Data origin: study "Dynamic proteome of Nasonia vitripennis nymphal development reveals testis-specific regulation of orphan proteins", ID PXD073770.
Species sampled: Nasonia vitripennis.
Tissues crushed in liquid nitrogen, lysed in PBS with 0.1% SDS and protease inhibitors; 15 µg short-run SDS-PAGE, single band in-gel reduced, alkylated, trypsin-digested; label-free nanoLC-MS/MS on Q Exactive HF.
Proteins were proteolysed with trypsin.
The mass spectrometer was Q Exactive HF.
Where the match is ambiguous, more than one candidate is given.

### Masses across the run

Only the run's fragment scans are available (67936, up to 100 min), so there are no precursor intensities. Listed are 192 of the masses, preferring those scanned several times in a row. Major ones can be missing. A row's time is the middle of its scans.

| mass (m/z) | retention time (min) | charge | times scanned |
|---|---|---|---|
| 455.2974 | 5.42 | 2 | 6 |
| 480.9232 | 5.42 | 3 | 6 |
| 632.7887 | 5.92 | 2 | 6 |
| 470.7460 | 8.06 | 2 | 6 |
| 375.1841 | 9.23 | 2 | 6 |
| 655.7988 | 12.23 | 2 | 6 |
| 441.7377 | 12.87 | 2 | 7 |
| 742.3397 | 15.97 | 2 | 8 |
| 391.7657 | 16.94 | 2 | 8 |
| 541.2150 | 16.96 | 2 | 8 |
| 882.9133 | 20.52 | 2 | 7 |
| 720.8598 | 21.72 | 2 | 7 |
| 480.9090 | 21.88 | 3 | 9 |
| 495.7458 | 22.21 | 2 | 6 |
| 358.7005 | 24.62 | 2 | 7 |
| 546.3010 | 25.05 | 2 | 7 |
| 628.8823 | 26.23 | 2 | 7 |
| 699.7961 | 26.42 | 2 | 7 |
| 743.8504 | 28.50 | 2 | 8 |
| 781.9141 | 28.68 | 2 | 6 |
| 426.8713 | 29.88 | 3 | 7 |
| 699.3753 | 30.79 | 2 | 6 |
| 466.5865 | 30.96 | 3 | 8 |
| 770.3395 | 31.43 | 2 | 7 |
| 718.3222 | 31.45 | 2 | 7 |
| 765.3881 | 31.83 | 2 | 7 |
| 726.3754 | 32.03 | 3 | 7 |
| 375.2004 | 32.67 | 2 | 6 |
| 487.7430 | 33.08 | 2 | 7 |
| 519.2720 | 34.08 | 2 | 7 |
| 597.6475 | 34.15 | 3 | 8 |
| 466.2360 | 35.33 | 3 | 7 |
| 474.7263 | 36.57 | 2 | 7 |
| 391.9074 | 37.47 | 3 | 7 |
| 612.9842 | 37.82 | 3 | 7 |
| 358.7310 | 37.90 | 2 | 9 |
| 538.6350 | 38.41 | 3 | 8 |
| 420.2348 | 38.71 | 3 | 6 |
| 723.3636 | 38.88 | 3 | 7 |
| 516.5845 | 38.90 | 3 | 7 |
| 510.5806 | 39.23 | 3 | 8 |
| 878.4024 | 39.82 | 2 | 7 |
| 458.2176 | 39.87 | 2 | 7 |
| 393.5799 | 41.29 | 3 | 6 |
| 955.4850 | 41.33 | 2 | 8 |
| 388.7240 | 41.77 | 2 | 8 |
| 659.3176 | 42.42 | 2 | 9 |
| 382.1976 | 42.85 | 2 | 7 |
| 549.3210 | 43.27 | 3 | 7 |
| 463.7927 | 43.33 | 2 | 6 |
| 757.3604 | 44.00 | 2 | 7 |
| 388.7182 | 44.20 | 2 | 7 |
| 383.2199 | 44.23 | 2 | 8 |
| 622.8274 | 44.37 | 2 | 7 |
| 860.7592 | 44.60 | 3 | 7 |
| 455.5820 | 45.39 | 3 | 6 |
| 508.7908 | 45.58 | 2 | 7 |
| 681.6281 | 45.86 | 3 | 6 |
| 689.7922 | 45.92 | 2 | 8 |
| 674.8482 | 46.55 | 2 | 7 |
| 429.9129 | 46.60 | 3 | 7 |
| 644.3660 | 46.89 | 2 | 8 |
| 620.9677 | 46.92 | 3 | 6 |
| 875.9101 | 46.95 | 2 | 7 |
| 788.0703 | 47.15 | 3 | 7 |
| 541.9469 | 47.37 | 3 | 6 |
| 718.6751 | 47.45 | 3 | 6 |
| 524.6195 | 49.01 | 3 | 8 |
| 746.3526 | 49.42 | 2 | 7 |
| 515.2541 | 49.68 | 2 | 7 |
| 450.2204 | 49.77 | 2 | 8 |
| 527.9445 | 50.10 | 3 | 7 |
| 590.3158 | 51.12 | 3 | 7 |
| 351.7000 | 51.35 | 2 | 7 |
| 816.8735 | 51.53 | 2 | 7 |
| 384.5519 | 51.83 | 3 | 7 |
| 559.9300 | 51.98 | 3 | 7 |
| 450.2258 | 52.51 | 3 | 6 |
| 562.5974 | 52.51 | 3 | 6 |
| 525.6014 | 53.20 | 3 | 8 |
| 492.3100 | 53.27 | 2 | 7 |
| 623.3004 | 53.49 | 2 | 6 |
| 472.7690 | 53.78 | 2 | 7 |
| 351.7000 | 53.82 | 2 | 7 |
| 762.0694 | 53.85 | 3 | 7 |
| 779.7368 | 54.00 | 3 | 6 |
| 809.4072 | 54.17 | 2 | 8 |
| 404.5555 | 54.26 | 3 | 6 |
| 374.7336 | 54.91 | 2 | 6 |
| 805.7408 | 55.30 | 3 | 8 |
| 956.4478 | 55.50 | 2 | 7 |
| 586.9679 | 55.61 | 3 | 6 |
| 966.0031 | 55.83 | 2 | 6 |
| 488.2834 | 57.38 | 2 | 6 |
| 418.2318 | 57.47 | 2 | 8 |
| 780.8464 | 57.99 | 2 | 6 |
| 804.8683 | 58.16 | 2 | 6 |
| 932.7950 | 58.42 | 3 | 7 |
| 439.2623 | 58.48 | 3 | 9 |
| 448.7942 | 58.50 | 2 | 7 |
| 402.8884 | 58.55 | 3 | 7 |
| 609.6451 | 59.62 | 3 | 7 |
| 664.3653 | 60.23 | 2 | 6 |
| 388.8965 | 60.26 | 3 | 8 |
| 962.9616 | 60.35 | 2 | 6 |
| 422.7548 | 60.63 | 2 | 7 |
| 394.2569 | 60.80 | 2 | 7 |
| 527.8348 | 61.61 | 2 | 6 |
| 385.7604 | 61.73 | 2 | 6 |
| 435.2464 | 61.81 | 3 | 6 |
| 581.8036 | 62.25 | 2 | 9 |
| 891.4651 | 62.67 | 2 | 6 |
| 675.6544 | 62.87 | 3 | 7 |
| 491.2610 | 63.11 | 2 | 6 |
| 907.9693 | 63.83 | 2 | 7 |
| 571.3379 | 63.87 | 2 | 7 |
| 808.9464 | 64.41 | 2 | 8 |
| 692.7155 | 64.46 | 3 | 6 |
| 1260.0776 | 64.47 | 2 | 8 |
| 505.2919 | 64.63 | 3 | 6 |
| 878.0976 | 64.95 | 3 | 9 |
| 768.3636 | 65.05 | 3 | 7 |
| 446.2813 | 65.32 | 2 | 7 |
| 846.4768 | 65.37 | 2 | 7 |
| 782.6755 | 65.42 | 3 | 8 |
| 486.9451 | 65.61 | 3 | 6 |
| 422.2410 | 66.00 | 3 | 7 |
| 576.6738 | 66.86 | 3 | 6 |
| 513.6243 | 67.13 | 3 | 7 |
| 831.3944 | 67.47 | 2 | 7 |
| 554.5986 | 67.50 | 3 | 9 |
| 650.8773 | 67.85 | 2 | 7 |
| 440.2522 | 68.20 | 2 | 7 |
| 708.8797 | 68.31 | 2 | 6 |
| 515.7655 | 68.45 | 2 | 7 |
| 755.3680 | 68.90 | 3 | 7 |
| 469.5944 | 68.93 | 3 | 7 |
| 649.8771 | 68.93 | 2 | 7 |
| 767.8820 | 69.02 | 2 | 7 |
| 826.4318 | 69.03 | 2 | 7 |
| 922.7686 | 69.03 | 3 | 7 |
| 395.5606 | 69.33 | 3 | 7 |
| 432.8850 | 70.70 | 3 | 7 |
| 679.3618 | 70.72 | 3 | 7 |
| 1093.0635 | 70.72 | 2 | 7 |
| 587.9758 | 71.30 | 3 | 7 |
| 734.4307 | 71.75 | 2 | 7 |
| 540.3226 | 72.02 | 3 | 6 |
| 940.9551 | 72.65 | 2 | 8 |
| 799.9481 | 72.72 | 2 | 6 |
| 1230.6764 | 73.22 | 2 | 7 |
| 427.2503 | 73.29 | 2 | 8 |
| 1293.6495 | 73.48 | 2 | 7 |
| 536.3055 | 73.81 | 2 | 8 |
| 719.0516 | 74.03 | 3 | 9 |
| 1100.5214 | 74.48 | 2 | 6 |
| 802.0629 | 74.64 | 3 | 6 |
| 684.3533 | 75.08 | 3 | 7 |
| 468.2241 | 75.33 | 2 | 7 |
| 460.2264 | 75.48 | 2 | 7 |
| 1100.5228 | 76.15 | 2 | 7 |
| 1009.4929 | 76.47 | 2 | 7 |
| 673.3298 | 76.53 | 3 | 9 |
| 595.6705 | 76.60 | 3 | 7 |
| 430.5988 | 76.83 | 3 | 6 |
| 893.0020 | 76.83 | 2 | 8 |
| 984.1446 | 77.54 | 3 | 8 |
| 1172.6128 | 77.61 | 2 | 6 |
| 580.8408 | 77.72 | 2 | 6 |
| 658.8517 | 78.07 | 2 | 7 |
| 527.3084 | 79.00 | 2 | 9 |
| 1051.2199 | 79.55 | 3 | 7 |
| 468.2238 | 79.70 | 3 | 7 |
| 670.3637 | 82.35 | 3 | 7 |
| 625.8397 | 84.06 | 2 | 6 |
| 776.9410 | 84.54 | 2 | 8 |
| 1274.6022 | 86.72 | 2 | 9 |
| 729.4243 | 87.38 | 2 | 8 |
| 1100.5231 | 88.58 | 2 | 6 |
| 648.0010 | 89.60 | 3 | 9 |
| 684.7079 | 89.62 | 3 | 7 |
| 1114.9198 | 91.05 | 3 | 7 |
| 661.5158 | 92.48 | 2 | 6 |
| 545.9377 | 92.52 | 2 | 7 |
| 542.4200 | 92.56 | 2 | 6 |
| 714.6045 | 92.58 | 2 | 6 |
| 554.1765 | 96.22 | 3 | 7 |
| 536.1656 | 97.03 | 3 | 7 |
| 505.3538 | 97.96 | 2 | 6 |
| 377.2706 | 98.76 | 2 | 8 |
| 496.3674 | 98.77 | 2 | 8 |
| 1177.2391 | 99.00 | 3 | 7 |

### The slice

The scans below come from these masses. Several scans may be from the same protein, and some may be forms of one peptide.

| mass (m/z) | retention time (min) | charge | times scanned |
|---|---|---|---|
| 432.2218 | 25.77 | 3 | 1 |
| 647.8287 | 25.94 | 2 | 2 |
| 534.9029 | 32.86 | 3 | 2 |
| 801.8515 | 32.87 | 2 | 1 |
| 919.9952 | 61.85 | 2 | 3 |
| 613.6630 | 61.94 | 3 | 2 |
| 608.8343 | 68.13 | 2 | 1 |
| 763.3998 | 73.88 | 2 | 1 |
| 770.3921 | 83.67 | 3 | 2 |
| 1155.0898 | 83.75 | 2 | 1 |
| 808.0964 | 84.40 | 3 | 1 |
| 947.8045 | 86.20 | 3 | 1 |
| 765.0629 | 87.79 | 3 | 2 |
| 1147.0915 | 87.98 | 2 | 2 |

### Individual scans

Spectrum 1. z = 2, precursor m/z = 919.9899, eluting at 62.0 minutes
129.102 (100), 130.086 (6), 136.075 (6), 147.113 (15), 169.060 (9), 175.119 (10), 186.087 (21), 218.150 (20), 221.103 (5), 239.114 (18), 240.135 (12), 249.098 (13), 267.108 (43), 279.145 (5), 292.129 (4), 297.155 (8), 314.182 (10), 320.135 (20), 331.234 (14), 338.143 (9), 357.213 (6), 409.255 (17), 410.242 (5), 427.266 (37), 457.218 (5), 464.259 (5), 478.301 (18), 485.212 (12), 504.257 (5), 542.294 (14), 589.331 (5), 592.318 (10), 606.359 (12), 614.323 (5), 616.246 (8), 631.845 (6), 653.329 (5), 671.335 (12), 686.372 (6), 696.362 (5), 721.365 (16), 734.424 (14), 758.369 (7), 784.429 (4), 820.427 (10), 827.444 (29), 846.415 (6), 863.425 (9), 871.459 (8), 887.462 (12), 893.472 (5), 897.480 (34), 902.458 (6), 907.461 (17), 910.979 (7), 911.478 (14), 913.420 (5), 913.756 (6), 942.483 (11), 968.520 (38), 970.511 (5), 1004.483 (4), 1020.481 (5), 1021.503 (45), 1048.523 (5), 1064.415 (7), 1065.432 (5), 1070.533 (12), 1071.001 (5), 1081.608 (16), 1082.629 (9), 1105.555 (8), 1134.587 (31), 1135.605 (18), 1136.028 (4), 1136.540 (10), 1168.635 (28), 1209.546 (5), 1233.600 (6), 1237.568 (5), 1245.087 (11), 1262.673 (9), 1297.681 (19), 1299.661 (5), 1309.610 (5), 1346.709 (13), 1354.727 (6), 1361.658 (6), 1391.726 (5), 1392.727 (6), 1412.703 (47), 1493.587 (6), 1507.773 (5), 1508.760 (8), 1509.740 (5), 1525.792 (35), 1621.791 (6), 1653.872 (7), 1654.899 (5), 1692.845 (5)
Marked peaks:
147.113,y(1)
218.150,y(2)
331.234,y(3)
478.301,y(4)
606.359,y(5)
734.424,y(6)
897.480,y(7)
968.520,y(8)
1081.608,y(9)
1168.635,y(10)
1297.681,y(11)
1412.703,y(12)
1525.792,y(13)
1653.872,y(14)
827.444,y(14)^2+
186.087,b(2)
314.182,b(3)
427.266,b(4)
542.294,b(5)
671.335,b(6)
758.369,b(7)
871.459,b(8)
942.483,b(9)
1105.555,b(10)
1233.600,b(11)
1361.658,b(12)
1692.845,b(15)
129.102,y(1)-H2O
130.086,y(1)-NH3
589.331,y(5)-NH3
1507.773,y(13)-H2O
169.060,b(2)-NH3
297.155,b(3)-NH3
409.255,b(4)-H2O
410.242,b(4)-NH3
653.329,b(6)-H2O
910.979,p-H2O^2+
911.478,p-NH3^2+
292.129,internal YQ
357.213,internal KLD
136.075,immonium Y
Likeliest peptide: GQKLDESLAYQQFLAK (confidence 0.99)
Protein: Spectrin alpha chain (A0A7M7IPM5)

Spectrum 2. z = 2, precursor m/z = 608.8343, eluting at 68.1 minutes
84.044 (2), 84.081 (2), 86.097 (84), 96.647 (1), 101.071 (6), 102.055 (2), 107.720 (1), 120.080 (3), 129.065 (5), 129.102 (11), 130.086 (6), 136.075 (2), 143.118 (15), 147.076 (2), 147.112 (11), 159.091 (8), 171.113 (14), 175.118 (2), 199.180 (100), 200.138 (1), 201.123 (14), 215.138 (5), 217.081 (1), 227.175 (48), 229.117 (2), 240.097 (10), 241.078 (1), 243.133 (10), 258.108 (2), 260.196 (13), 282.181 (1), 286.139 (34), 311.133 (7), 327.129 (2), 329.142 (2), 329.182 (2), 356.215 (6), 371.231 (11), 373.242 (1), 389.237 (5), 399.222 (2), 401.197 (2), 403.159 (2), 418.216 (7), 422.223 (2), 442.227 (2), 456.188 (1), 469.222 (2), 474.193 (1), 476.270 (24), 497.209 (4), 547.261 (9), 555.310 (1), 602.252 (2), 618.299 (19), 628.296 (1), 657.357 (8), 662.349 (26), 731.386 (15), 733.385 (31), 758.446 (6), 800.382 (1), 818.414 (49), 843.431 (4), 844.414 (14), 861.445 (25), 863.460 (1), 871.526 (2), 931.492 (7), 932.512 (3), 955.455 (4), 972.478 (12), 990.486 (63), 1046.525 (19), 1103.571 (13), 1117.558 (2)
Marked peaks:
147.112,y(1)
260.196,y(2)
389.237,y(3)
476.270,y(4)
662.349,y(5)
733.385,y(6)
861.445,y(7)
990.486,y(8)
1103.571,y(9)
227.175,b(2)
356.215,b(3)
555.310,b(5)
129.102,y(1)-H2O
130.086,y(1)-NH3
371.231,y(3)-H2O
843.431,y(7)-H2O
844.414,y(7)-NH3
422.223,y(7)-H2O^2+
972.478,y(8)-H2O
199.180,a(2)
215.138,internal LE-CO
217.081,internal SE
240.097,internal EQ-H2O
243.133,internal LE
258.108,internal EQ
311.133,internal EQA-H2O
329.142,internal EQA
403.159,internal WSE
442.227,internal LEQA
84.044,immonium E-H2O
84.081,immonium K-NH3
86.097,immonium L/I
101.071,immonium Q
102.055,immonium E
159.091,immonium W
Likeliest peptide: LLEQAWSELK (confidence 0.99)
Protein: Spectrin alpha chain (A0A7M7IPM5)

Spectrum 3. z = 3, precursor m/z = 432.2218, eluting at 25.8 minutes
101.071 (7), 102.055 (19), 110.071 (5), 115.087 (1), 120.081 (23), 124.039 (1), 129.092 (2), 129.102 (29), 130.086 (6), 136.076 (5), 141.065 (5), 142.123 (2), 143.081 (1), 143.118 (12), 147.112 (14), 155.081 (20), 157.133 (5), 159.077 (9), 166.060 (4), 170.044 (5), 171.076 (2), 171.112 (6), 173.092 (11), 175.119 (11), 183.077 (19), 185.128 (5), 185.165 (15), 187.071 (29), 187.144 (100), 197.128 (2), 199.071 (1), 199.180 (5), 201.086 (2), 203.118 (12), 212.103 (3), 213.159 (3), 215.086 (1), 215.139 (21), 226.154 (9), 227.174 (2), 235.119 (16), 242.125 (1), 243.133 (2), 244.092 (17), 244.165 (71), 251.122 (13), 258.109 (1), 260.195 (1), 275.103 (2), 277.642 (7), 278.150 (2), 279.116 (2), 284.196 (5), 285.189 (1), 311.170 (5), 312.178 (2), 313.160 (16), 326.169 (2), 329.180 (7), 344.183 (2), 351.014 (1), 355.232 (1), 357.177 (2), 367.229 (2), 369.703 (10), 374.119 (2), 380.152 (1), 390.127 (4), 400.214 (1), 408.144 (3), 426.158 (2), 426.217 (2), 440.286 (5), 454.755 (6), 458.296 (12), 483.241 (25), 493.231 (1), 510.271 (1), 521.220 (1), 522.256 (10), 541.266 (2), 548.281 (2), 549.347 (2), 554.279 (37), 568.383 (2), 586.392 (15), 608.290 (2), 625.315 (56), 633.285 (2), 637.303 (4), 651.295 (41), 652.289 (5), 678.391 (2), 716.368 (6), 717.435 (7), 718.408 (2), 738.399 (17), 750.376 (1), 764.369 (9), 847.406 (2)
Marked peaks:
175.119,y(1)
312.178,y(2)
426.217,y(3)
483.241,y(4)
242.125,y(4)^2+
554.279,y(5)
277.642,y(5)^2+
625.315,y(6)
313.160,y(6)^2+
738.399,y(7)
369.703,y(7)^2+
454.755,y(9)^2+
201.086,b(2)
258.109,b(3)
608.290,y(6)-NH3
510.271,y(10)-H2O^2+
183.077,b(2)-H2O
426.158,b(5)-H2O
102.055,a(1)
173.092,a(2)
244.092,internal GEG
284.196,internal GLI
355.232,internal GLIA
357.177,internal GEGL
110.071,immonium H
Likeliest peptide: EAGEGLIAAGNHR (confidence 0.99)
Protein: Spectrin alpha chain (A0A7M7IPM5)

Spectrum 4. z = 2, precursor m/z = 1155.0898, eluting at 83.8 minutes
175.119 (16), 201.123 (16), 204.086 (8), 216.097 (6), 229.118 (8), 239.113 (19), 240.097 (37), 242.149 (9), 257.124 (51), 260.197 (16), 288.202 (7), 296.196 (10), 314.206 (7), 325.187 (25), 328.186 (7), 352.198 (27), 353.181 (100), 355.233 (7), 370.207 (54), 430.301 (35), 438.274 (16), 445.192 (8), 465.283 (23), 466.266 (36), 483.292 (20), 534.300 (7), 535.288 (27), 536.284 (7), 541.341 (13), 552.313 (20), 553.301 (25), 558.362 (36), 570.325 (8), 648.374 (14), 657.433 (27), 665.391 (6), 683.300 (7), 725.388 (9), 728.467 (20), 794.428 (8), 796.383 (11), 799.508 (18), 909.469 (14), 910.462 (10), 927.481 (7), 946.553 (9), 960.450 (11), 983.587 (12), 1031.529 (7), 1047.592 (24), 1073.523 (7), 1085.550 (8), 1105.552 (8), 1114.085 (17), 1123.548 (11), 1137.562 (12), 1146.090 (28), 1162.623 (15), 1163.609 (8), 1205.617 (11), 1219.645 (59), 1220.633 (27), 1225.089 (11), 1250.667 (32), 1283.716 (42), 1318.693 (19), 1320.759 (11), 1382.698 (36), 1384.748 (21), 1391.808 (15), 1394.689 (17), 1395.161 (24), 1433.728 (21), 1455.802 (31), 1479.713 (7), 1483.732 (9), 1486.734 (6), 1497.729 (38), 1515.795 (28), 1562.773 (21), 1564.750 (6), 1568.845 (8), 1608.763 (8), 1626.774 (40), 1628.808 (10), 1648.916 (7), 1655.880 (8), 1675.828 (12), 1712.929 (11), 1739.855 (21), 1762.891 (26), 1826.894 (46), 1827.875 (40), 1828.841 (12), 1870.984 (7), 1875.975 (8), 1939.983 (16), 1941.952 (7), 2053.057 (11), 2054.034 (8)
Marked peaks:
260.197,y(2)
430.301,y(4)
558.362,y(5)
657.433,y(6)
728.467,y(7)
799.508,y(8)
946.553,y(9)
1047.592,y(10)
1162.623,y(11)
1219.645,y(12)
1382.698,y(13)
1497.729,y(14)
1626.774,y(15)
1739.855,y(16)
1826.894,y(17)
1939.983,y(18)
2053.057,y(19)
257.124,b(2)
370.207,b(3)
483.292,b(4)
570.325,b(5)
927.481,b(8)
541.341,y(5)-NH3
983.587,y(10)-CH4SO
1433.728,y(14)-CH4SO
1479.713,y(14)-H2O
1562.773,y(15)-CH4SO
1608.763,y(15)-H2O
1762.891,y(17)-CH4SO
1875.975,y(18)-CH4SO
239.113,b(2)-H2O
240.097,b(2)-NH3
352.198,b(3)-H2O
353.181,b(3)-NH3
465.283,b(4)-H2O
466.266,b(4)-NH3
552.313,b(5)-H2O
553.301,b(5)-NH3
665.391,b(6)-H2O
794.428,b(7)-H2O
909.469,b(8)-H2O
910.462,b(8)-NH3
1073.523,b(9)-NH3
1146.090,p-H2O^2+
201.123,internal LS
242.149,internal QL
296.196,internal LLS-H2O
314.206,internal LLS
355.233,internal QLL
445.192,internal SLED
Likeliest peptide: QQLLSLEDYGDTM(+15.99)AAVQGLLK (confidence 0.99)
Protein: Spectrin alpha chain (A0A7M7IPM5)

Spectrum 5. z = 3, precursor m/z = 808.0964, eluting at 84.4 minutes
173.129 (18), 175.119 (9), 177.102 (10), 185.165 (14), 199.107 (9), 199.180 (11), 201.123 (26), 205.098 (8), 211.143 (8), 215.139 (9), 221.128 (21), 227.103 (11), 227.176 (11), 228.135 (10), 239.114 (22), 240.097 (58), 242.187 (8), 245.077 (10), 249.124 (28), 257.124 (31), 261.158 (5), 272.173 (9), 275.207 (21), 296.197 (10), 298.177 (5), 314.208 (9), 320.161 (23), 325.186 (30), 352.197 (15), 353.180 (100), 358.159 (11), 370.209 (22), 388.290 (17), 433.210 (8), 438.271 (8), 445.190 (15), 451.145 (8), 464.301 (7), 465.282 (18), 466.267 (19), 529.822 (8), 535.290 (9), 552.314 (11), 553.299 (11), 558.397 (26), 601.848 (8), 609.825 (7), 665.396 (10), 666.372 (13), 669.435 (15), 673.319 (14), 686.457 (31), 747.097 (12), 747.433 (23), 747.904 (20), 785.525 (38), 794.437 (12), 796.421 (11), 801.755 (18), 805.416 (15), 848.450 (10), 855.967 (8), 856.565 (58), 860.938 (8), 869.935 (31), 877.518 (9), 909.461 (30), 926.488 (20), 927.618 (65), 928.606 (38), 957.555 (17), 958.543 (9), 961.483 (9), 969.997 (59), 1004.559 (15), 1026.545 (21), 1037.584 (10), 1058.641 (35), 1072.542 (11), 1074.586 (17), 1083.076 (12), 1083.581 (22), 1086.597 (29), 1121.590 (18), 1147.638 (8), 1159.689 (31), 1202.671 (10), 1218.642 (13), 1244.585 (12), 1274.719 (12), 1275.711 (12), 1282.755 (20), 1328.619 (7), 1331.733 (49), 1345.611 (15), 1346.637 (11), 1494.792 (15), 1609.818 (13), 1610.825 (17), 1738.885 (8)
Marked peaks:
275.207,y(2)
388.290,y(3)
558.397,y(5)
686.457,y(6)
785.525,y(7)
856.565,y(8)
464.301,y(9)^2+
1058.641,y(10)
529.822,y(10)^2+
1159.689,y(11)
1274.719,y(12)
1331.733,y(13)
666.372,y(13)^2+
1494.792,y(14)
747.904,y(14)^2+
1609.818,y(15)
805.416,y(15)^2+
1738.885,y(16)
869.935,y(16)^2+
926.488,y(17)^2+
969.997,y(18)^2+
1026.545,y(19)^2+
1083.076,y(20)^2+
257.124,b(2)
370.209,b(3)
669.435,y(6)-NH3
796.421,y(15)-H2O^2+
860.938,y(16)-H2O^2+
961.483,y(18)-NH3^2+
1074.586,y(20)-NH3^2+
239.114,b(2)-H2O
240.097,b(2)-NH3
352.197,b(3)-H2O
353.180,b(3)-NH3
465.282,b(4)-H2O
466.267,b(4)-NH3
552.314,b(5)-H2O
553.299,b(5)-NH3
665.396,b(6)-H2O
794.437,b(7)-H2O
909.461,b(8)-H2O
1072.542,b(9)-H2O
1244.585,b(11)-H2O
1345.611,b(12)-H2O
1346.637,b(12)-NH3
801.755,p-H2O^3+
173.129,internal LS-CO
199.180,internal LL-CO
201.123,internal LS
227.176,internal LL
228.135,internal VQ
242.187,internal LK
245.077,internal ED
296.197,internal LLS-H2O
314.208,internal LLS
358.159,internal LED
445.190,internal SLED
451.145,internal DYGD
1083.581,y(20)^2+ 13C
1275.711,y(12) 13C
1610.825,y(15) 13C
Likeliest peptide: QQLLSLEDYGDTMAAVQGLLKK as its M+1 isotope (confidence 0.99)
Protein: Spectrin alpha chain (A0A7M7IPM5)

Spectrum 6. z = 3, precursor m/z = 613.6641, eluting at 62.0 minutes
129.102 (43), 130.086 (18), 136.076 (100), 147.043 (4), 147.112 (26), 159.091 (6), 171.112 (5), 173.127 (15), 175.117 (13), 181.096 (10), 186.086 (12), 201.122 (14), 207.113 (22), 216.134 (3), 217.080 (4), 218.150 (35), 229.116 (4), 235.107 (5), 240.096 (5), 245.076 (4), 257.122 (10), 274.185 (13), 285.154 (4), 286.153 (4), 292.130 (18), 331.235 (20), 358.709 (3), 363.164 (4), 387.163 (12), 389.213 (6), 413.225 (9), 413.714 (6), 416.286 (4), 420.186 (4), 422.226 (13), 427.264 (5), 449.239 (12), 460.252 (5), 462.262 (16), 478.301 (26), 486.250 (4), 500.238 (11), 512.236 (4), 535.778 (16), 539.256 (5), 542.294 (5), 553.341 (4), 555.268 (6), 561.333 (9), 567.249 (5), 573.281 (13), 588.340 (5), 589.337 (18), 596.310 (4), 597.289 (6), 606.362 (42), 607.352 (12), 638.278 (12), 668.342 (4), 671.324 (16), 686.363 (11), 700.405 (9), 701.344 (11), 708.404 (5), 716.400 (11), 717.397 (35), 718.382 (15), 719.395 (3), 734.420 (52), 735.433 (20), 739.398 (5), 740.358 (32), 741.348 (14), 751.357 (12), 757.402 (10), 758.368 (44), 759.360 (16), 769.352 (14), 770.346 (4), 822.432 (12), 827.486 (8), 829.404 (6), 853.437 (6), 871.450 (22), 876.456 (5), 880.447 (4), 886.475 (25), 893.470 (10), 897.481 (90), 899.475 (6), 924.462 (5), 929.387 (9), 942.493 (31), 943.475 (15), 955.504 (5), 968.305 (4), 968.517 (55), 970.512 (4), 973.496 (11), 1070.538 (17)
The same neutral mass as scan 1, in a different charge state and at about the same time. Shared peaks include that scan's y(1), y(2), y(3), y(4), y(5), y(6), y(7) and y(8).
Marked peaks:
147.112,y(1)
218.150,y(2)
331.235,y(3)
478.301,y(4)
606.362,y(5)
734.420,y(6)
897.481,y(7)
449.239,y(7)^2+
968.517,y(8)
186.086,b(2)
427.264,b(4)
542.294,b(5)
671.324,b(6)
758.368,b(7)
871.450,b(8)
942.493,b(9)
129.102,y(1)-H2O
130.086,y(1)-NH3
201.122,y(2)-NH3
589.337,y(5)-NH3
717.397,y(6)-NH3
880.447,y(7)-NH3
740.358,b(7)-H2O
741.348,b(7)-NH3
853.437,b(8)-H2O
924.462,b(9)-H2O
207.113,internal AY-CO
217.080,internal ES
229.116,internal LD
235.107,internal AY
245.076,internal DE
257.122,internal QQ
292.130,internal YQ
363.164,internal AYQ
420.186,internal YQQ
460.252,internal QFLA
136.076,immonium Y
Likeliest peptide: GQKLDESLAYQQFLAK (confidence 0.90)
Protein: Spectrin alpha chain (A0A7M7IPM5)

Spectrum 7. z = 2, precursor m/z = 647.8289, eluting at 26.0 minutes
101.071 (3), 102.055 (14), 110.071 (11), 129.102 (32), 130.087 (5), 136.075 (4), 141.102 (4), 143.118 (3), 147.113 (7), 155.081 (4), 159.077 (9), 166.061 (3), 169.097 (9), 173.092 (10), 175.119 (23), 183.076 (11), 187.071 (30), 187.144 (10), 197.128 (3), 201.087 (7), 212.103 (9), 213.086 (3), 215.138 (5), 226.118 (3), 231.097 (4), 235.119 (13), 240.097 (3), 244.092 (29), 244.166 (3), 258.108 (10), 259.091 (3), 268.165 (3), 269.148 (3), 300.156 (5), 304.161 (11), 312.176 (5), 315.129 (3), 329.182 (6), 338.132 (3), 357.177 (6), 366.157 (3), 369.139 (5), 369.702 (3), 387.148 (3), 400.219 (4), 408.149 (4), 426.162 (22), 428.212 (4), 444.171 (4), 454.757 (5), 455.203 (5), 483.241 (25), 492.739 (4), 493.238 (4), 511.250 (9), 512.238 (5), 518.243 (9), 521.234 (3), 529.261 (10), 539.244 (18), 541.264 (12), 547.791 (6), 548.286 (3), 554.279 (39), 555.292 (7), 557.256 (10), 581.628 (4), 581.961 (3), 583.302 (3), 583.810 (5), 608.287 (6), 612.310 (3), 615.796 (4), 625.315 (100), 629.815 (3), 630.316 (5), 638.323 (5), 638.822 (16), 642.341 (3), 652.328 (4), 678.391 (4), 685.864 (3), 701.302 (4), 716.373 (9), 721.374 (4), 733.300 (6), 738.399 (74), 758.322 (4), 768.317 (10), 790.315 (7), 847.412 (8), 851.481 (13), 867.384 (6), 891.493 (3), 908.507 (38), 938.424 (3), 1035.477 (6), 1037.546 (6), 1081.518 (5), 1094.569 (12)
The same neutral mass as scan 3, at another charge and at about the same time. Shared peaks include that scan's y(1), y(2), y(4), y(5), y(6), y(7), y(7)^2+ and y(9)^2+.
Marked peaks:
175.119,y(1)
312.176,y(2)
483.241,y(4)
554.279,y(5)
625.315,y(6)
738.399,y(7)
369.702,y(7)^2+
851.481,y(8)
908.507,y(9)
454.757,y(9)^2+
1037.546,y(10)
1094.569,y(11)
547.791,y(11)^2+
583.302,y(12)^2+
201.087,b(2)
258.108,b(3)
387.148,b(4)
444.171,b(5)
557.256,b(6)
608.287,y(6)-NH3
721.374,y(7)-NH3
183.076,b(2)-H2O
240.097,b(3)-H2O
369.139,b(4)-H2O
426.162,b(5)-H2O
539.244,b(6)-H2O
652.328,b(7)-H2O
102.055,a(1)
173.092,a(2)
529.261,a(6)
638.822,p-H2O^2+
159.077,internal GE-CO
187.071,internal GE
244.092,internal GEG
300.156,internal EGL
315.129,internal AGEG
357.177,internal GEGL
110.071,immonium H
Likeliest peptide: EAGEGLIAAGNHR (confidence 0.99)
Protein: Spectrin alpha chain (A0A7M7IPM5)

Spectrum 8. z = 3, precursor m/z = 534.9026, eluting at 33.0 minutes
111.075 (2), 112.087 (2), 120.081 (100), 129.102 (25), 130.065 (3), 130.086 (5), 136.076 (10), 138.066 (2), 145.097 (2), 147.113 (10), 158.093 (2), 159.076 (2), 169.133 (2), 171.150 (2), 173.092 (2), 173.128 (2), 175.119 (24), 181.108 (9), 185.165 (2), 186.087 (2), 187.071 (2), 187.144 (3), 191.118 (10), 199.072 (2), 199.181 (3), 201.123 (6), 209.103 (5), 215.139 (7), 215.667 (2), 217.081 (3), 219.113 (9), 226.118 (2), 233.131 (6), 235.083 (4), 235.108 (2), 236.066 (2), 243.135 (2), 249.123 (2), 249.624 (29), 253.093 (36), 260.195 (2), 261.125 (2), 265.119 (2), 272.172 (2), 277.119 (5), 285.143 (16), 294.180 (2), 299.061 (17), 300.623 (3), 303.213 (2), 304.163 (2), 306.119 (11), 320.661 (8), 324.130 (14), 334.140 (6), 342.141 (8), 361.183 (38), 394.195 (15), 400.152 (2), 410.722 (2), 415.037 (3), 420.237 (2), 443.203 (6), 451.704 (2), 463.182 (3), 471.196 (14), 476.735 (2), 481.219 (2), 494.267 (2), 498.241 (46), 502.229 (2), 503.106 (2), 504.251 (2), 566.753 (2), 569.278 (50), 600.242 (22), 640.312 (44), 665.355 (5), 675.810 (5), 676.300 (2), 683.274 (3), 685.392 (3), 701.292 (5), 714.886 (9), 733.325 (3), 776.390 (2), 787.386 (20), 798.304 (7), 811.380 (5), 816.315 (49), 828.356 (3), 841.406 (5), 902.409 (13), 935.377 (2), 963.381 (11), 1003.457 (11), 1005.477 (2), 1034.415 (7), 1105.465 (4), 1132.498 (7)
Marked peaks:
175.119,y(1)
304.163,y(2)
361.183,y(3)
498.241,y(4)
249.624,y(4)^2+
569.278,y(5)
285.143,y(5)^2+
640.312,y(6)
320.661,y(6)^2+
787.386,y(7)
394.195,y(7)^2+
902.409,y(8)
451.704,y(8)^2+
1003.457,y(9)
502.229,y(9)^2+
1132.498,y(10)
566.753,y(10)^2+
675.810,y(12)^2+
733.325,y(13)^2+
253.093,b(2)
324.130,b(3)
471.196,b(4)
600.242,b(5)
300.623,b(5)^2+
701.292,b(6)
816.315,b(7)
963.381,b(8)
1034.415,b(9)
1105.465,b(10)
158.093,y(1)-NH3
481.219,y(4)-NH3
235.083,b(2)-H2O
306.119,b(3)-H2O
683.274,b(6)-H2O
342.141,b(6)-H2O^2+
798.304,b(7)-H2O
443.203,a(4)
159.076,internal DA-CO
181.108,internal AH-CO
187.071,internal DA
191.118,internal AF-CO
199.072,internal TD-H2O
209.103,internal AH
217.081,internal TD
219.113,internal AF
249.123,internal FE-CO
277.119,internal FE
334.140,internal DAF
463.182,internal DAFE
112.087,immonium R-NH3
120.081,immonium F
Likeliest peptide: HDAFETDFAAHGER (confidence 0.99)
Protein: Spectrin alpha chain (A0A7M7IPM5)

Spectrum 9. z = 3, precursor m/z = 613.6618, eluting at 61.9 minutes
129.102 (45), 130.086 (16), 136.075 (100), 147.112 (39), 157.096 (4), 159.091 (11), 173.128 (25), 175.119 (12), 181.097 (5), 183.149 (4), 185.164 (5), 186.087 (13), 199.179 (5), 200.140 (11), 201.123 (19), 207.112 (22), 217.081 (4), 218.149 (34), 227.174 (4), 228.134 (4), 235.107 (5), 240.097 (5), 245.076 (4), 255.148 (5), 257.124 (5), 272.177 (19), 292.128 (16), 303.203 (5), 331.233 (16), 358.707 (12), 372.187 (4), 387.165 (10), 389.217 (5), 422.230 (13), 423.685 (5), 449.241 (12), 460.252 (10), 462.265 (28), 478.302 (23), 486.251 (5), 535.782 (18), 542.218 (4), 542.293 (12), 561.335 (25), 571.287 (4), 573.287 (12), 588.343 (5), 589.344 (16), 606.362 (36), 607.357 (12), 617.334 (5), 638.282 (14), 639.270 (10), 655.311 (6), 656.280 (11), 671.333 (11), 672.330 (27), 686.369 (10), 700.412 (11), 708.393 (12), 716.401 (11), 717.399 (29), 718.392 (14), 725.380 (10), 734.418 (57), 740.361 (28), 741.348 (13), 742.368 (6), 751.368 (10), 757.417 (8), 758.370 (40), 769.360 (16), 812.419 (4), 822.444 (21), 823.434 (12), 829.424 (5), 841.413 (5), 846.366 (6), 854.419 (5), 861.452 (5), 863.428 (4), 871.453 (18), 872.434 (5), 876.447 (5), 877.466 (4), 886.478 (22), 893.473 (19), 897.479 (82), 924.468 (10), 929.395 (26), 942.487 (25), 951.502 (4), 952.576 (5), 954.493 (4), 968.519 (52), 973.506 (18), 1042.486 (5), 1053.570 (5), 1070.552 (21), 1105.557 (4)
The same neutral mass as scan 1, at another charge and at about the same time. Shared peaks include that scan's y(1), y(2), y(3), y(4), y(5), y(6), y(7) and y(8).
Marked peaks:
147.112,y(1)
218.149,y(2)
331.233,y(3)
478.302,y(4)
606.362,y(5)
734.418,y(6)
897.479,y(7)
449.241,y(7)^2+
968.519,y(8)
186.087,b(2)
542.293,b(5)
671.333,b(6)
758.370,b(7)
871.453,b(8)
942.487,b(9)
1105.557,b(10)
129.102,y(1)-H2O
130.086,y(1)-NH3
200.140,y(2)-H2O
201.123,y(2)-NH3
717.399,y(6)-NH3
951.502,y(8)-NH3
740.361,b(7)-H2O
741.348,b(7)-NH3
854.419,b(8)-NH3
924.468,b(9)-H2O
672.330,b(12)-H2O^2+
207.112,internal AY-CO
217.081,internal ES
235.107,internal AY
245.076,internal DE
257.124,internal QQ
292.128,internal YQ
389.217,internal QFL
460.252,internal QFLA
136.075,immonium Y
Likeliest peptide: GQKLDESLAYQQFLAK (confidence 0.99)
Protein: Spectrin alpha chain (A0A7M7IPM5)

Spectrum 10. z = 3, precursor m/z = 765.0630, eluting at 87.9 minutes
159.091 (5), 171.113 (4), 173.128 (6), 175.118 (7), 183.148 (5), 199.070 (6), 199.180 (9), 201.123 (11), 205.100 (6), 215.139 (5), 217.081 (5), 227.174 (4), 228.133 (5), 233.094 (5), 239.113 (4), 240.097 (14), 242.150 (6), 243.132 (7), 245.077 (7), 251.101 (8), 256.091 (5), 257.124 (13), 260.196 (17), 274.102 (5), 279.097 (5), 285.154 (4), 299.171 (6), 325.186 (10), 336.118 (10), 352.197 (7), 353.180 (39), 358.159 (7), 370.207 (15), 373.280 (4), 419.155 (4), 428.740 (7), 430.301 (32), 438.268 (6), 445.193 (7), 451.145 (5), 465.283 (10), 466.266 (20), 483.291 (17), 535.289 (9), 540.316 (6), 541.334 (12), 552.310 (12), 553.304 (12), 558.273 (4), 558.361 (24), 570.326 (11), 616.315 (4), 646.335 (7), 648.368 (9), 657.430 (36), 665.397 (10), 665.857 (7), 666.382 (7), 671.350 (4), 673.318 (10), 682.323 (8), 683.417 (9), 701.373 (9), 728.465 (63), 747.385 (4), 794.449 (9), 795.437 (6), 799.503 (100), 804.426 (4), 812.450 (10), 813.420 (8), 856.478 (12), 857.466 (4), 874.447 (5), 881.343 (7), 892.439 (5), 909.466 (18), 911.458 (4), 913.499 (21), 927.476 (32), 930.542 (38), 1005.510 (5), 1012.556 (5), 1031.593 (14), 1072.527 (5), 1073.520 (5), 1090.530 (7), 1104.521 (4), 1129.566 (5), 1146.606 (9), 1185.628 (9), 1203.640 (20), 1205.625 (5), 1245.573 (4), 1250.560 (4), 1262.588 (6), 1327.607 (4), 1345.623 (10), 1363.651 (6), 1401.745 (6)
Relative to scan 4, this peptide measures about 16.00 Da lighter. The peaks in common include scan 4's b(5), b(8), y(2), y(4), y(5), y(6), y(7) and y(8). Moved by the same mass: that scan's y(9) to 930.542, y(10) to 1031.593, y(11) to 1146.606, y(12) to 1203.640.
Marked peaks:
260.196,y(2)
373.280,y(3)
430.301,y(4)
558.361,y(5)
657.430,y(6)
728.465,y(7)
799.503,y(8)
930.542,y(9)
1031.593,y(10)
1146.606,y(11)
1203.640,y(12)
257.124,b(2)
370.207,b(3)
483.291,b(4)
570.326,b(5)
683.417,b(6)
812.450,b(7)
927.476,b(8)
1090.530,b(9)
1262.588,b(11)
1363.651,b(12)
541.334,y(5)-NH3
1185.628,y(12)-H2O
239.113,b(2)-H2O
240.097,b(2)-NH3
352.197,b(3)-H2O
353.180,b(3)-NH3
465.283,b(4)-H2O
466.266,b(4)-NH3
552.310,b(5)-H2O
553.304,b(5)-NH3
665.397,b(6)-H2O
666.382,b(6)-NH3
794.449,b(7)-H2O
909.466,b(8)-H2O
1072.527,b(9)-H2O
1073.520,b(9)-NH3
1245.573,b(11)-NH3
1345.623,b(12)-H2O
171.113,internal AV
173.128,internal LS-CO
199.070,internal DT-H2O
199.180,internal LL-CO
201.123,internal LS
205.100,internal TM-CO
215.139,internal LE-CO
217.081,internal DT
227.174,internal LL
228.133,internal VQ
233.094,internal TM
242.150,internal QL
243.132,internal LE
245.077,internal ED
251.101,internal DY-CO
256.091,internal GDT-H2O
274.102,internal GDT
279.097,internal DY
285.154,internal VQG
299.171,internal AVQ
336.118,internal DYG
358.159,internal LED
445.193,internal SLED
451.145,internal DYGD
Likeliest peptide: QQLLSLEDYGDTMAAVQGLLK (confidence 0.99)
Protein: Spectrin alpha chain (A0A7M7IPM5)

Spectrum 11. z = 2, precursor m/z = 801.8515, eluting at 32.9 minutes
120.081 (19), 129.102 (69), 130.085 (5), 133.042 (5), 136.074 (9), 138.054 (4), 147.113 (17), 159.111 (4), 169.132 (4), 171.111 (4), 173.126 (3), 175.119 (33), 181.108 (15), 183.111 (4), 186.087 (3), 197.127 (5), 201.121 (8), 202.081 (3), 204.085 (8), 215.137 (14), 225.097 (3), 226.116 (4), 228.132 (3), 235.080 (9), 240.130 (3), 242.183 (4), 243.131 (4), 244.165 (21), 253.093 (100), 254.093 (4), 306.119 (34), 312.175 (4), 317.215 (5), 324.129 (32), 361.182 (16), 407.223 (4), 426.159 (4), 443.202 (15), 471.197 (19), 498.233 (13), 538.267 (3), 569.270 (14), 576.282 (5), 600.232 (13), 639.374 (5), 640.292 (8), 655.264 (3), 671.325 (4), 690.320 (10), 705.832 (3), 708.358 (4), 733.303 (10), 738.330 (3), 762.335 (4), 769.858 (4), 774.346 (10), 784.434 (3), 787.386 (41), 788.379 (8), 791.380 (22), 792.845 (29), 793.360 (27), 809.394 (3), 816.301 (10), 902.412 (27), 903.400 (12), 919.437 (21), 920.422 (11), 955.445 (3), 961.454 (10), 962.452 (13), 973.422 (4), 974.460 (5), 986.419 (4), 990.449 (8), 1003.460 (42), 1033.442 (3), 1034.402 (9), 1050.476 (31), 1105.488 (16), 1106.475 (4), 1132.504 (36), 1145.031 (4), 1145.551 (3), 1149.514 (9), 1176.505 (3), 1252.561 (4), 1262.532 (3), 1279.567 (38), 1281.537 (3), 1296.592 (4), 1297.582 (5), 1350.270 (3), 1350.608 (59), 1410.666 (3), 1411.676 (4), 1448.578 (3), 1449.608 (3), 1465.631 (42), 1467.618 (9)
The same neutral mass as scan 8, at another charge and at about the same time. Recurring here: that scan's y(1), y(3), y(4), y(5), y(7), y(8), y(9) and y(10).
Marked peaks:
175.119,y(1)
361.182,y(3)
498.233,y(4)
569.270,y(5)
787.386,y(7)
902.412,y(8)
1003.460,y(9)
1132.504,y(10)
1279.567,y(11)
640.292,y(11)^2+
1350.608,y(12)
1465.631,y(13)
253.093,b(2)
324.129,b(3)
471.197,b(4)
600.232,b(5)
816.301,b(7)
1034.402,b(9)
443.202,y(8)-NH3^2+
986.419,y(9)-NH3
1262.532,y(11)-NH3
235.080,b(2)-H2O
306.119,b(3)-H2O
1281.537,b(12)-H2O
225.097,a(2)
792.845,p-H2O^2+
120.081,immonium F
Likeliest peptide: HDAFETDFAAHGER (confidence 0.99)
Protein: Spectrin alpha chain (A0A7M7IPM5)

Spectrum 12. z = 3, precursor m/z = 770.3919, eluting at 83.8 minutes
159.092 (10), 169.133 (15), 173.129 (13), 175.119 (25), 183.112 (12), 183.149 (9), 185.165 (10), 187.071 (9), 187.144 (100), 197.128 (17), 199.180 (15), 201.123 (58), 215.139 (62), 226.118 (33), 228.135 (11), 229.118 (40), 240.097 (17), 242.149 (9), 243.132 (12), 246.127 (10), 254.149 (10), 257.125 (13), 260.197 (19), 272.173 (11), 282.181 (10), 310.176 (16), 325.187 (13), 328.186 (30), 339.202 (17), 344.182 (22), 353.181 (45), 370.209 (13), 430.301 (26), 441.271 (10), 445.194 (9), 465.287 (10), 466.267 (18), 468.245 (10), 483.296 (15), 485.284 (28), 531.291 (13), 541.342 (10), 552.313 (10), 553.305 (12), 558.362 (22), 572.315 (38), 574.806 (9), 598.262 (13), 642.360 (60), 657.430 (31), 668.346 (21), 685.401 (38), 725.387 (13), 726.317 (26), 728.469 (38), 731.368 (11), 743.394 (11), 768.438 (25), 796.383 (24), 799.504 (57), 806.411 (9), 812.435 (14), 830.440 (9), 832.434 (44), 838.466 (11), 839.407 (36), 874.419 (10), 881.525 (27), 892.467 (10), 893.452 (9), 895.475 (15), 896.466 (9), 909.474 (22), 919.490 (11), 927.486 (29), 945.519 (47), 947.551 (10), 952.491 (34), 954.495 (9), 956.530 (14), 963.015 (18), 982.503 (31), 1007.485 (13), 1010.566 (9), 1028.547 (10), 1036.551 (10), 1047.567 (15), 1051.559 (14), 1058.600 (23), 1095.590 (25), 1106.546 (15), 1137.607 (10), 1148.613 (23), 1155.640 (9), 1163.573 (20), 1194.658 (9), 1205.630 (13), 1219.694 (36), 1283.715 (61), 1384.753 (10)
The same neutral mass as scan 4, at another charge and at about the same time. Shared peaks include scan 4's b(4), b(8), y(2), y(4), y(5), y(6), y(7) and y(8).
Marked peaks:
260.197,y(2)
187.144,y(3)^2+
430.301,y(4)
558.362,y(5)
657.430,y(6)
728.469,y(7)
799.504,y(8)
257.125,b(2)
370.209,b(3)
483.296,b(4)
927.486,b(8)
541.342,y(5)-NH3
1155.640,y(12)-CH4SO
240.097,b(2)-NH3
353.181,b(3)-NH3
465.287,b(4)-H2O
466.267,b(4)-NH3
552.313,b(5)-H2O
553.305,b(5)-NH3
909.474,b(8)-H2O
242.149,internal AAV
445.194,internal SLED
Likeliest peptide: QQLLSLEDYGDTM(+15.99)AAVQGLLK (confidence 0.99)
Protein: Spectrin alpha chain (A0A7M7IPM5)
Probably co-isolated: EVVLSAGSIATPQILM(+15.99)LSGVGPR (3+, m/z 771.10): y(1) 175.119, b(2) 229.118, y(2) 272.173, b(3) 328.186, b(4) 441.271, y(5) 485.284, y(6) 572.315, y(7) 685.401, b(8) 743.394, y(8) 832.434, y(9) 945.519, y(10) 1058.600, y(12) 1283.715

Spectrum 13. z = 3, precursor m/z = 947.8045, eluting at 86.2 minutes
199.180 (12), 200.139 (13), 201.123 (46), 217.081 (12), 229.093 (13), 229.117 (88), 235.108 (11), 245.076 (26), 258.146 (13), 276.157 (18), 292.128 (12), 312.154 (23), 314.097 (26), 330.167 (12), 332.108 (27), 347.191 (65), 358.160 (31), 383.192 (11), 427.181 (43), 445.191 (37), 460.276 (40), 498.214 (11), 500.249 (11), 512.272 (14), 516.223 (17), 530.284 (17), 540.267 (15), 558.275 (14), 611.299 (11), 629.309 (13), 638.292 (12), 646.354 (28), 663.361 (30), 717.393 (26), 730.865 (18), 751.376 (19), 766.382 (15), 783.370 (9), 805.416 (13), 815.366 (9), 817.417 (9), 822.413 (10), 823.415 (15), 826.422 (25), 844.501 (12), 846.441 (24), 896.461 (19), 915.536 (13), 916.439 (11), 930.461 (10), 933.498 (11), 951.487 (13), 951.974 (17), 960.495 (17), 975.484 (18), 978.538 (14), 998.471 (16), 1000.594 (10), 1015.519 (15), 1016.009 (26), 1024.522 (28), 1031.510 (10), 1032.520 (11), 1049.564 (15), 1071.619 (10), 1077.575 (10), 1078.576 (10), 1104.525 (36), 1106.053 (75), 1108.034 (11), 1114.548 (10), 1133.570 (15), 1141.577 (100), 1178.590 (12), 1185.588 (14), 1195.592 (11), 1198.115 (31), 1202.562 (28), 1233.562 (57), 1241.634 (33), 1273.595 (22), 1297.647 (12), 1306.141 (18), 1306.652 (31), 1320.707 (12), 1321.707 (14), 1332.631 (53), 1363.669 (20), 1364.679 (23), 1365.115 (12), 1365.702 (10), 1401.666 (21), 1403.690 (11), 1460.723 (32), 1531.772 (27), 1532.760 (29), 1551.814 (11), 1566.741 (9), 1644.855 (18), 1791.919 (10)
Marked peaks:
276.157,y(2)
347.191,y(3)
460.276,y(4)
646.354,y(5)
717.393,y(6)
846.441,y(7)
975.484,y(8)
1104.525,y(9)
1233.562,y(10)
1332.631,y(11)
1460.723,y(12)
730.865,y(12)^2+
1531.772,y(13)
766.382,y(13)^2+
1644.855,y(14)
1791.919,y(15)
896.461,y(15)^2+
960.495,y(16)^2+
1024.522,y(17)^2+
1106.053,y(18)^2+
1141.577,y(19)^2+
1198.115,y(20)^2+
1241.634,y(21)^2+
1306.141,y(22)^2+
1363.669,y(23)^2+
229.117,b(2)
358.160,b(3)
445.191,b(4)
558.275,b(5)
629.309,b(6)
258.146,y(2)-H2O
951.487,y(16)-H2O^2+
951.974,y(16)-NH3^2+
1015.519,y(17)-H2O^2+
1016.009,y(17)-NH3^2+
1297.647,y(22)-NH3^2+
427.181,b(4)-H2O
540.267,b(5)-H2O
611.299,b(6)-H2O
201.123,a(2)
330.167,a(3)
530.284,a(5)
200.139,internal AK
217.081,internal ES
235.108,internal AY
245.076,internal DE
292.128,internal YQ
314.097,internal DES-H2O
332.108,internal DES
500.249,internal EAWI
1306.652,y(22)^2+ 13C
Likeliest peptide: LDESLAYQQFLAKVEEEEAWIAEK as its M+2 isotope (confidence 0.99)
Protein: Spectrin alpha chain (A0A7M7IPM5)

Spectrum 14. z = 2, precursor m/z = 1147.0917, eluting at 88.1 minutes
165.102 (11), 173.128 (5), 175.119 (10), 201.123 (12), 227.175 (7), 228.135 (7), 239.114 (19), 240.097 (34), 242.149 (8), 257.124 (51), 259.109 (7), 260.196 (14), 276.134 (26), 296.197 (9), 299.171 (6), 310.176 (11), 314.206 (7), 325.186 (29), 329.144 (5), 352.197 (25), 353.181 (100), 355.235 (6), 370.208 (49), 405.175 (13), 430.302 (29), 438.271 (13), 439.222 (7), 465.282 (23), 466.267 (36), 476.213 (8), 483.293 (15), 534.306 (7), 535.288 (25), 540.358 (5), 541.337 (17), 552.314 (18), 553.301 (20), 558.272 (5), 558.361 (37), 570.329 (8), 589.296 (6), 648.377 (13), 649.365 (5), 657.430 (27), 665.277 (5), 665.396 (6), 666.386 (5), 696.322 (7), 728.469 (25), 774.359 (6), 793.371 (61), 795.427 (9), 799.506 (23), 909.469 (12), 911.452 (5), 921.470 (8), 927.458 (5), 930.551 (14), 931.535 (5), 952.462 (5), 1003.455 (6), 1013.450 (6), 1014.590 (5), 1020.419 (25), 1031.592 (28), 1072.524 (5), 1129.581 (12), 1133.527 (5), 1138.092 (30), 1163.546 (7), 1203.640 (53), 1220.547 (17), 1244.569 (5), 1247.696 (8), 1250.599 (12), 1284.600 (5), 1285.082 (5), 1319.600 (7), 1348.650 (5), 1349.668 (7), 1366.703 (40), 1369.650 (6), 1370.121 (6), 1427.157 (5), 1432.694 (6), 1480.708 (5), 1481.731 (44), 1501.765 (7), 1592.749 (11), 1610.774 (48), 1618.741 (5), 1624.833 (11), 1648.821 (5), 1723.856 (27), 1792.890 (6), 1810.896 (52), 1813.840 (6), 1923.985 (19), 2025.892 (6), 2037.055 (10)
The same neutral mass as scan 10, at another charge and at about the same time. The peaks in common include that scan's y(4), y(5), y(6), y(7), y(8), y(9), y(10) and y(12).
Marked peaks:
260.196,y(2)
430.302,y(4)
558.361,y(5)
657.430,y(6)
728.469,y(7)
799.506,y(8)
930.551,y(9)
1031.592,y(10)
1203.640,y(12)
1366.703,y(13)
1481.731,y(14)
1610.774,y(15)
1723.856,y(16)
1810.896,y(17)
1923.985,y(18)
2037.055,y(19)
257.124,b(2)
370.208,b(3)
483.293,b(4)
570.329,b(5)
541.337,y(5)-NH3
1349.668,y(13)-NH3
1592.749,y(15)-H2O
1792.890,y(17)-H2O
239.114,b(2)-H2O
240.097,b(2)-NH3
352.197,b(3)-H2O
353.181,b(3)-NH3
465.282,b(4)-H2O
466.267,b(4)-NH3
552.314,b(5)-H2O
553.301,b(5)-NH3
665.396,b(6)-H2O
666.386,b(6)-NH3
795.427,b(7)-NH3
909.469,b(8)-H2O
1072.524,b(9)-H2O
1244.569,b(11)-H2O
1618.741,b(15)-H2O
1138.092,p-H2O^2+
173.128,internal LS-CO
201.123,internal LS
227.175,internal LL
228.135,internal VQ
242.149,internal QL
296.197,internal LLS-H2O
299.171,internal AVQ
314.206,internal LLS
355.235,internal QLL
Likeliest peptide: QQLLSLEDYGDTMAAVQGLLK (confidence 0.99)
Protein: Spectrin alpha chain (A0A7M7IPM5)

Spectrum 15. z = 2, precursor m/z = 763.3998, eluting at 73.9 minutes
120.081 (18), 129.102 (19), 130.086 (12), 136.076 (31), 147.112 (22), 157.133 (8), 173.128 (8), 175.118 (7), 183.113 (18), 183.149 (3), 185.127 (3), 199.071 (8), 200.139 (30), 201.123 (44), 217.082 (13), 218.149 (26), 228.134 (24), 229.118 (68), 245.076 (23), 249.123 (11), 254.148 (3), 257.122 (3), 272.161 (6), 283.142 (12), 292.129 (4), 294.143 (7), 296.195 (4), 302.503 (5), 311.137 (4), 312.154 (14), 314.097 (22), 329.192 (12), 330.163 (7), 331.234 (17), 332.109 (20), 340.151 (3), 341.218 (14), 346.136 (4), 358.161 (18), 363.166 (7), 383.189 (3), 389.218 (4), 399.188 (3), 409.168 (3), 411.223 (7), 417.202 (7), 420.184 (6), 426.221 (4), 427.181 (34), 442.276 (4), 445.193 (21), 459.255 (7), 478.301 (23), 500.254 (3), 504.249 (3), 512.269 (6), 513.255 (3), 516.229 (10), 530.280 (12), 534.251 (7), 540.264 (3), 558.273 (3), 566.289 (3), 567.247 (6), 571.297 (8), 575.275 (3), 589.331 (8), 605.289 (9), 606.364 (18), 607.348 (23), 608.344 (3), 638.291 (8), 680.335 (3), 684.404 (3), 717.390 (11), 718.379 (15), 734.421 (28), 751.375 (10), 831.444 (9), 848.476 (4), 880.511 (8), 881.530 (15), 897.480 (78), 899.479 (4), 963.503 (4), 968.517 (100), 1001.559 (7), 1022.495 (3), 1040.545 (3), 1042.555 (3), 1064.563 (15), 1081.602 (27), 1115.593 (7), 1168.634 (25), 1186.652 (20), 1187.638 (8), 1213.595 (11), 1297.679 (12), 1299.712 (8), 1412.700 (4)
Compared with scan 9, this peptide measures about 313.18 Da lighter. The peaks in common include scan 9's y(1), y(2), y(3), y(4), y(5), y(6), y(7) and y(8). Moved by the same mass: that scan's b(5) to 229.118 (b(2) here), b(6) to 358.161 (b(3) here), b(7) to 445.193 (b(4) here), b(8) to 558.273 (b(5) here).
Marked peaks:
147.112,y(1)
218.149,y(2)
331.234,y(3)
478.301,y(4)
606.364,y(5)
734.421,y(6)
897.480,y(7)
968.517,y(8)
1081.602,y(9)
1168.634,y(10)
1297.679,y(11)
1412.700,y(12)
229.118,b(2)
358.161,b(3)
445.193,b(4)
558.273,b(5)
129.102,y(1)-H2O
130.086,y(1)-NH3
200.139,y(2)-H2O
589.331,y(5)-NH3
717.390,y(6)-NH3
340.151,b(3)-H2O
427.181,b(4)-H2O
540.264,b(5)-H2O
201.123,a(2)
330.163,a(3)
530.280,a(5)
157.133,internal LA-CO
185.127,internal LA
199.071,internal ES-H2O
217.082,internal ES
245.076,internal DE
254.148,internal SLA-H2O
257.122,internal QQ
272.161,internal SLA
292.129,internal YQ
314.097,internal DES-H2O
332.109,internal DES
363.166,internal AYQ
389.218,internal QFL
420.184,internal YQQ
120.081,immonium F
136.076,immonium Y
Likeliest peptide: LDESLAYQQFLAK (confidence 0.99)
Protein: Spectrin alpha chain (A0A7M7IPM5)

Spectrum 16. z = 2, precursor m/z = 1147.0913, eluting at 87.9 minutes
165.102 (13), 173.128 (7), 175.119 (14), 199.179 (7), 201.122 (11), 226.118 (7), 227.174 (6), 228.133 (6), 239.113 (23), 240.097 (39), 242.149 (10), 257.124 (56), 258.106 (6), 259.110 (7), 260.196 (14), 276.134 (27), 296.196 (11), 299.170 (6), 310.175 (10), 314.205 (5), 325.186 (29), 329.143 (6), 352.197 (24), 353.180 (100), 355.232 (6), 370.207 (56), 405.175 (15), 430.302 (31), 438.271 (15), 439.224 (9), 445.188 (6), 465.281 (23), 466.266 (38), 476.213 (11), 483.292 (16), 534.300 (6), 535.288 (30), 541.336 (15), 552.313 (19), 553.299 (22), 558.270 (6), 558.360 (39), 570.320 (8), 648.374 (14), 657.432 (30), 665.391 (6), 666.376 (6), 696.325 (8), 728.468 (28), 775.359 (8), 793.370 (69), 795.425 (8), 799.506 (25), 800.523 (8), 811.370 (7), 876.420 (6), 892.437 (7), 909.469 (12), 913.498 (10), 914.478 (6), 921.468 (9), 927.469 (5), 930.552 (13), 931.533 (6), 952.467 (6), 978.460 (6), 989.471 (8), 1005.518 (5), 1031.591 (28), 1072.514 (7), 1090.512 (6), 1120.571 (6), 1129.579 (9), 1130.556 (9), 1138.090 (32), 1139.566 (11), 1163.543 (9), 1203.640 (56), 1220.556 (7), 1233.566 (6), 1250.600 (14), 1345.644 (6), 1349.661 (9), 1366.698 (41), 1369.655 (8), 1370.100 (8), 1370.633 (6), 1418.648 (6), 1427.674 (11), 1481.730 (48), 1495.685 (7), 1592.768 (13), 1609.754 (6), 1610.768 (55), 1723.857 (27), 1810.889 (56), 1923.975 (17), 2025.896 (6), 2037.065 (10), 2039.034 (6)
Same precursor as scan 14 and at about the same time. Recurring here: that scan's y(12), y(13), y(14), y(15), y(16), y(17), y(18) and y(19).
Marked peaks:
260.196,y(2)
430.302,y(4)
558.360,y(5)
657.432,y(6)
728.468,y(7)
799.506,y(8)
930.552,y(9)
1031.591,y(10)
1203.640,y(12)
1366.698,y(13)
1481.730,y(14)
1610.768,y(15)
1723.857,y(16)
1810.889,y(17)
1923.975,y(18)
2037.065,y(19)
257.124,b(2)
370.207,b(3)
483.292,b(4)
570.320,b(5)
927.469,b(8)
541.336,y(5)-NH3
1129.579,y(11)-NH3
1349.661,y(13)-NH3
1592.768,y(15)-H2O
239.113,b(2)-H2O
240.097,b(2)-NH3
352.197,b(3)-H2O
353.180,b(3)-NH3
465.281,b(4)-H2O
466.266,b(4)-NH3
552.313,b(5)-H2O
553.299,b(5)-NH3
665.391,b(6)-H2O
666.376,b(6)-NH3
795.425,b(7)-NH3
909.469,b(8)-H2O
1072.514,b(9)-H2O
1345.644,b(12)-H2O
1138.090,p-H2O^2+
173.128,internal LS-CO
199.179,internal LL-CO
201.122,internal LS
227.174,internal LL
228.133,internal VQ
242.149,internal QL
296.196,internal LLS-H2O
299.170,internal AVQ
314.205,internal LLS
355.232,internal QLL
Likeliest peptide: QQLLSLEDYGDTMAAVQGLLK (confidence 0.99)
Protein: Spectrin alpha chain (A0A7M7IPM5)

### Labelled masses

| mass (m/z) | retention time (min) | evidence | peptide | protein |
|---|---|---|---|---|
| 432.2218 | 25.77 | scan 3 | EAGEGLIAAGNHR | Spectrin alpha chain (A0A7M7IPM5) |
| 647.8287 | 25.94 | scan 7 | EAGEGLIAAGNHR | Spectrin alpha chain (A0A7M7IPM5) |
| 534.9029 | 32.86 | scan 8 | HDAFETDFAAHGER | Spectrin alpha chain (A0A7M7IPM5) |
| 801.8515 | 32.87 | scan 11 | HDAFETDFAAHGER | Spectrin alpha chain (A0A7M7IPM5) |
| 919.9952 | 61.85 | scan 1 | GQKLDESLAYQQFLAK | Spectrin alpha chain (A0A7M7IPM5) |
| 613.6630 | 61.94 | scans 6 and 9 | GQKLDESLAYQQFLAK | Spectrin alpha chain (A0A7M7IPM5) |
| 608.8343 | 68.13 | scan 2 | LLEQAWSELK | Spectrin alpha chain (A0A7M7IPM5) |
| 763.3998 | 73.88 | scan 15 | LDESLAYQQFLAK | Spectrin alpha chain (A0A7M7IPM5) |
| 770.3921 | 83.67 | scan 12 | QQLLSLEDYGDTM(+15.99)AAVQGLLK | Spectrin alpha chain (A0A7M7IPM5) |
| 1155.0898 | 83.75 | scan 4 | QQLLSLEDYGDTM(+15.99)AAVQGLLK | Spectrin alpha chain (A0A7M7IPM5) |
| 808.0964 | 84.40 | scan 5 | QQLLSLEDYGDTMAAVQGLLKK as its M+1 isotope | Spectrin alpha chain (A0A7M7IPM5) |
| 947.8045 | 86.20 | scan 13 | LDESLAYQQFLAKVEEEEAWIAEK as its M+2 isotope | Spectrin alpha chain (A0A7M7IPM5) |
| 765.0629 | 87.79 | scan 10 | QQLLSLEDYGDTMAAVQGLLK | Spectrin alpha chain (A0A7M7IPM5) |
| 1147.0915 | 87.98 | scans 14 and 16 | QQLLSLEDYGDTMAAVQGLLK | Spectrin alpha chain (A0A7M7IPM5) |

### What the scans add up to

- Scans 1, 2, 3, 4, 5, 6, 7, 8, 9, 10, 11, 12, 13, 14, 15 and 16: 8 peptides of Spectrin alpha chain (A0A7M7IPM5). These scans cover residues 1816-1825, 1832-1894 and 1900-1912 of its 2436 residues.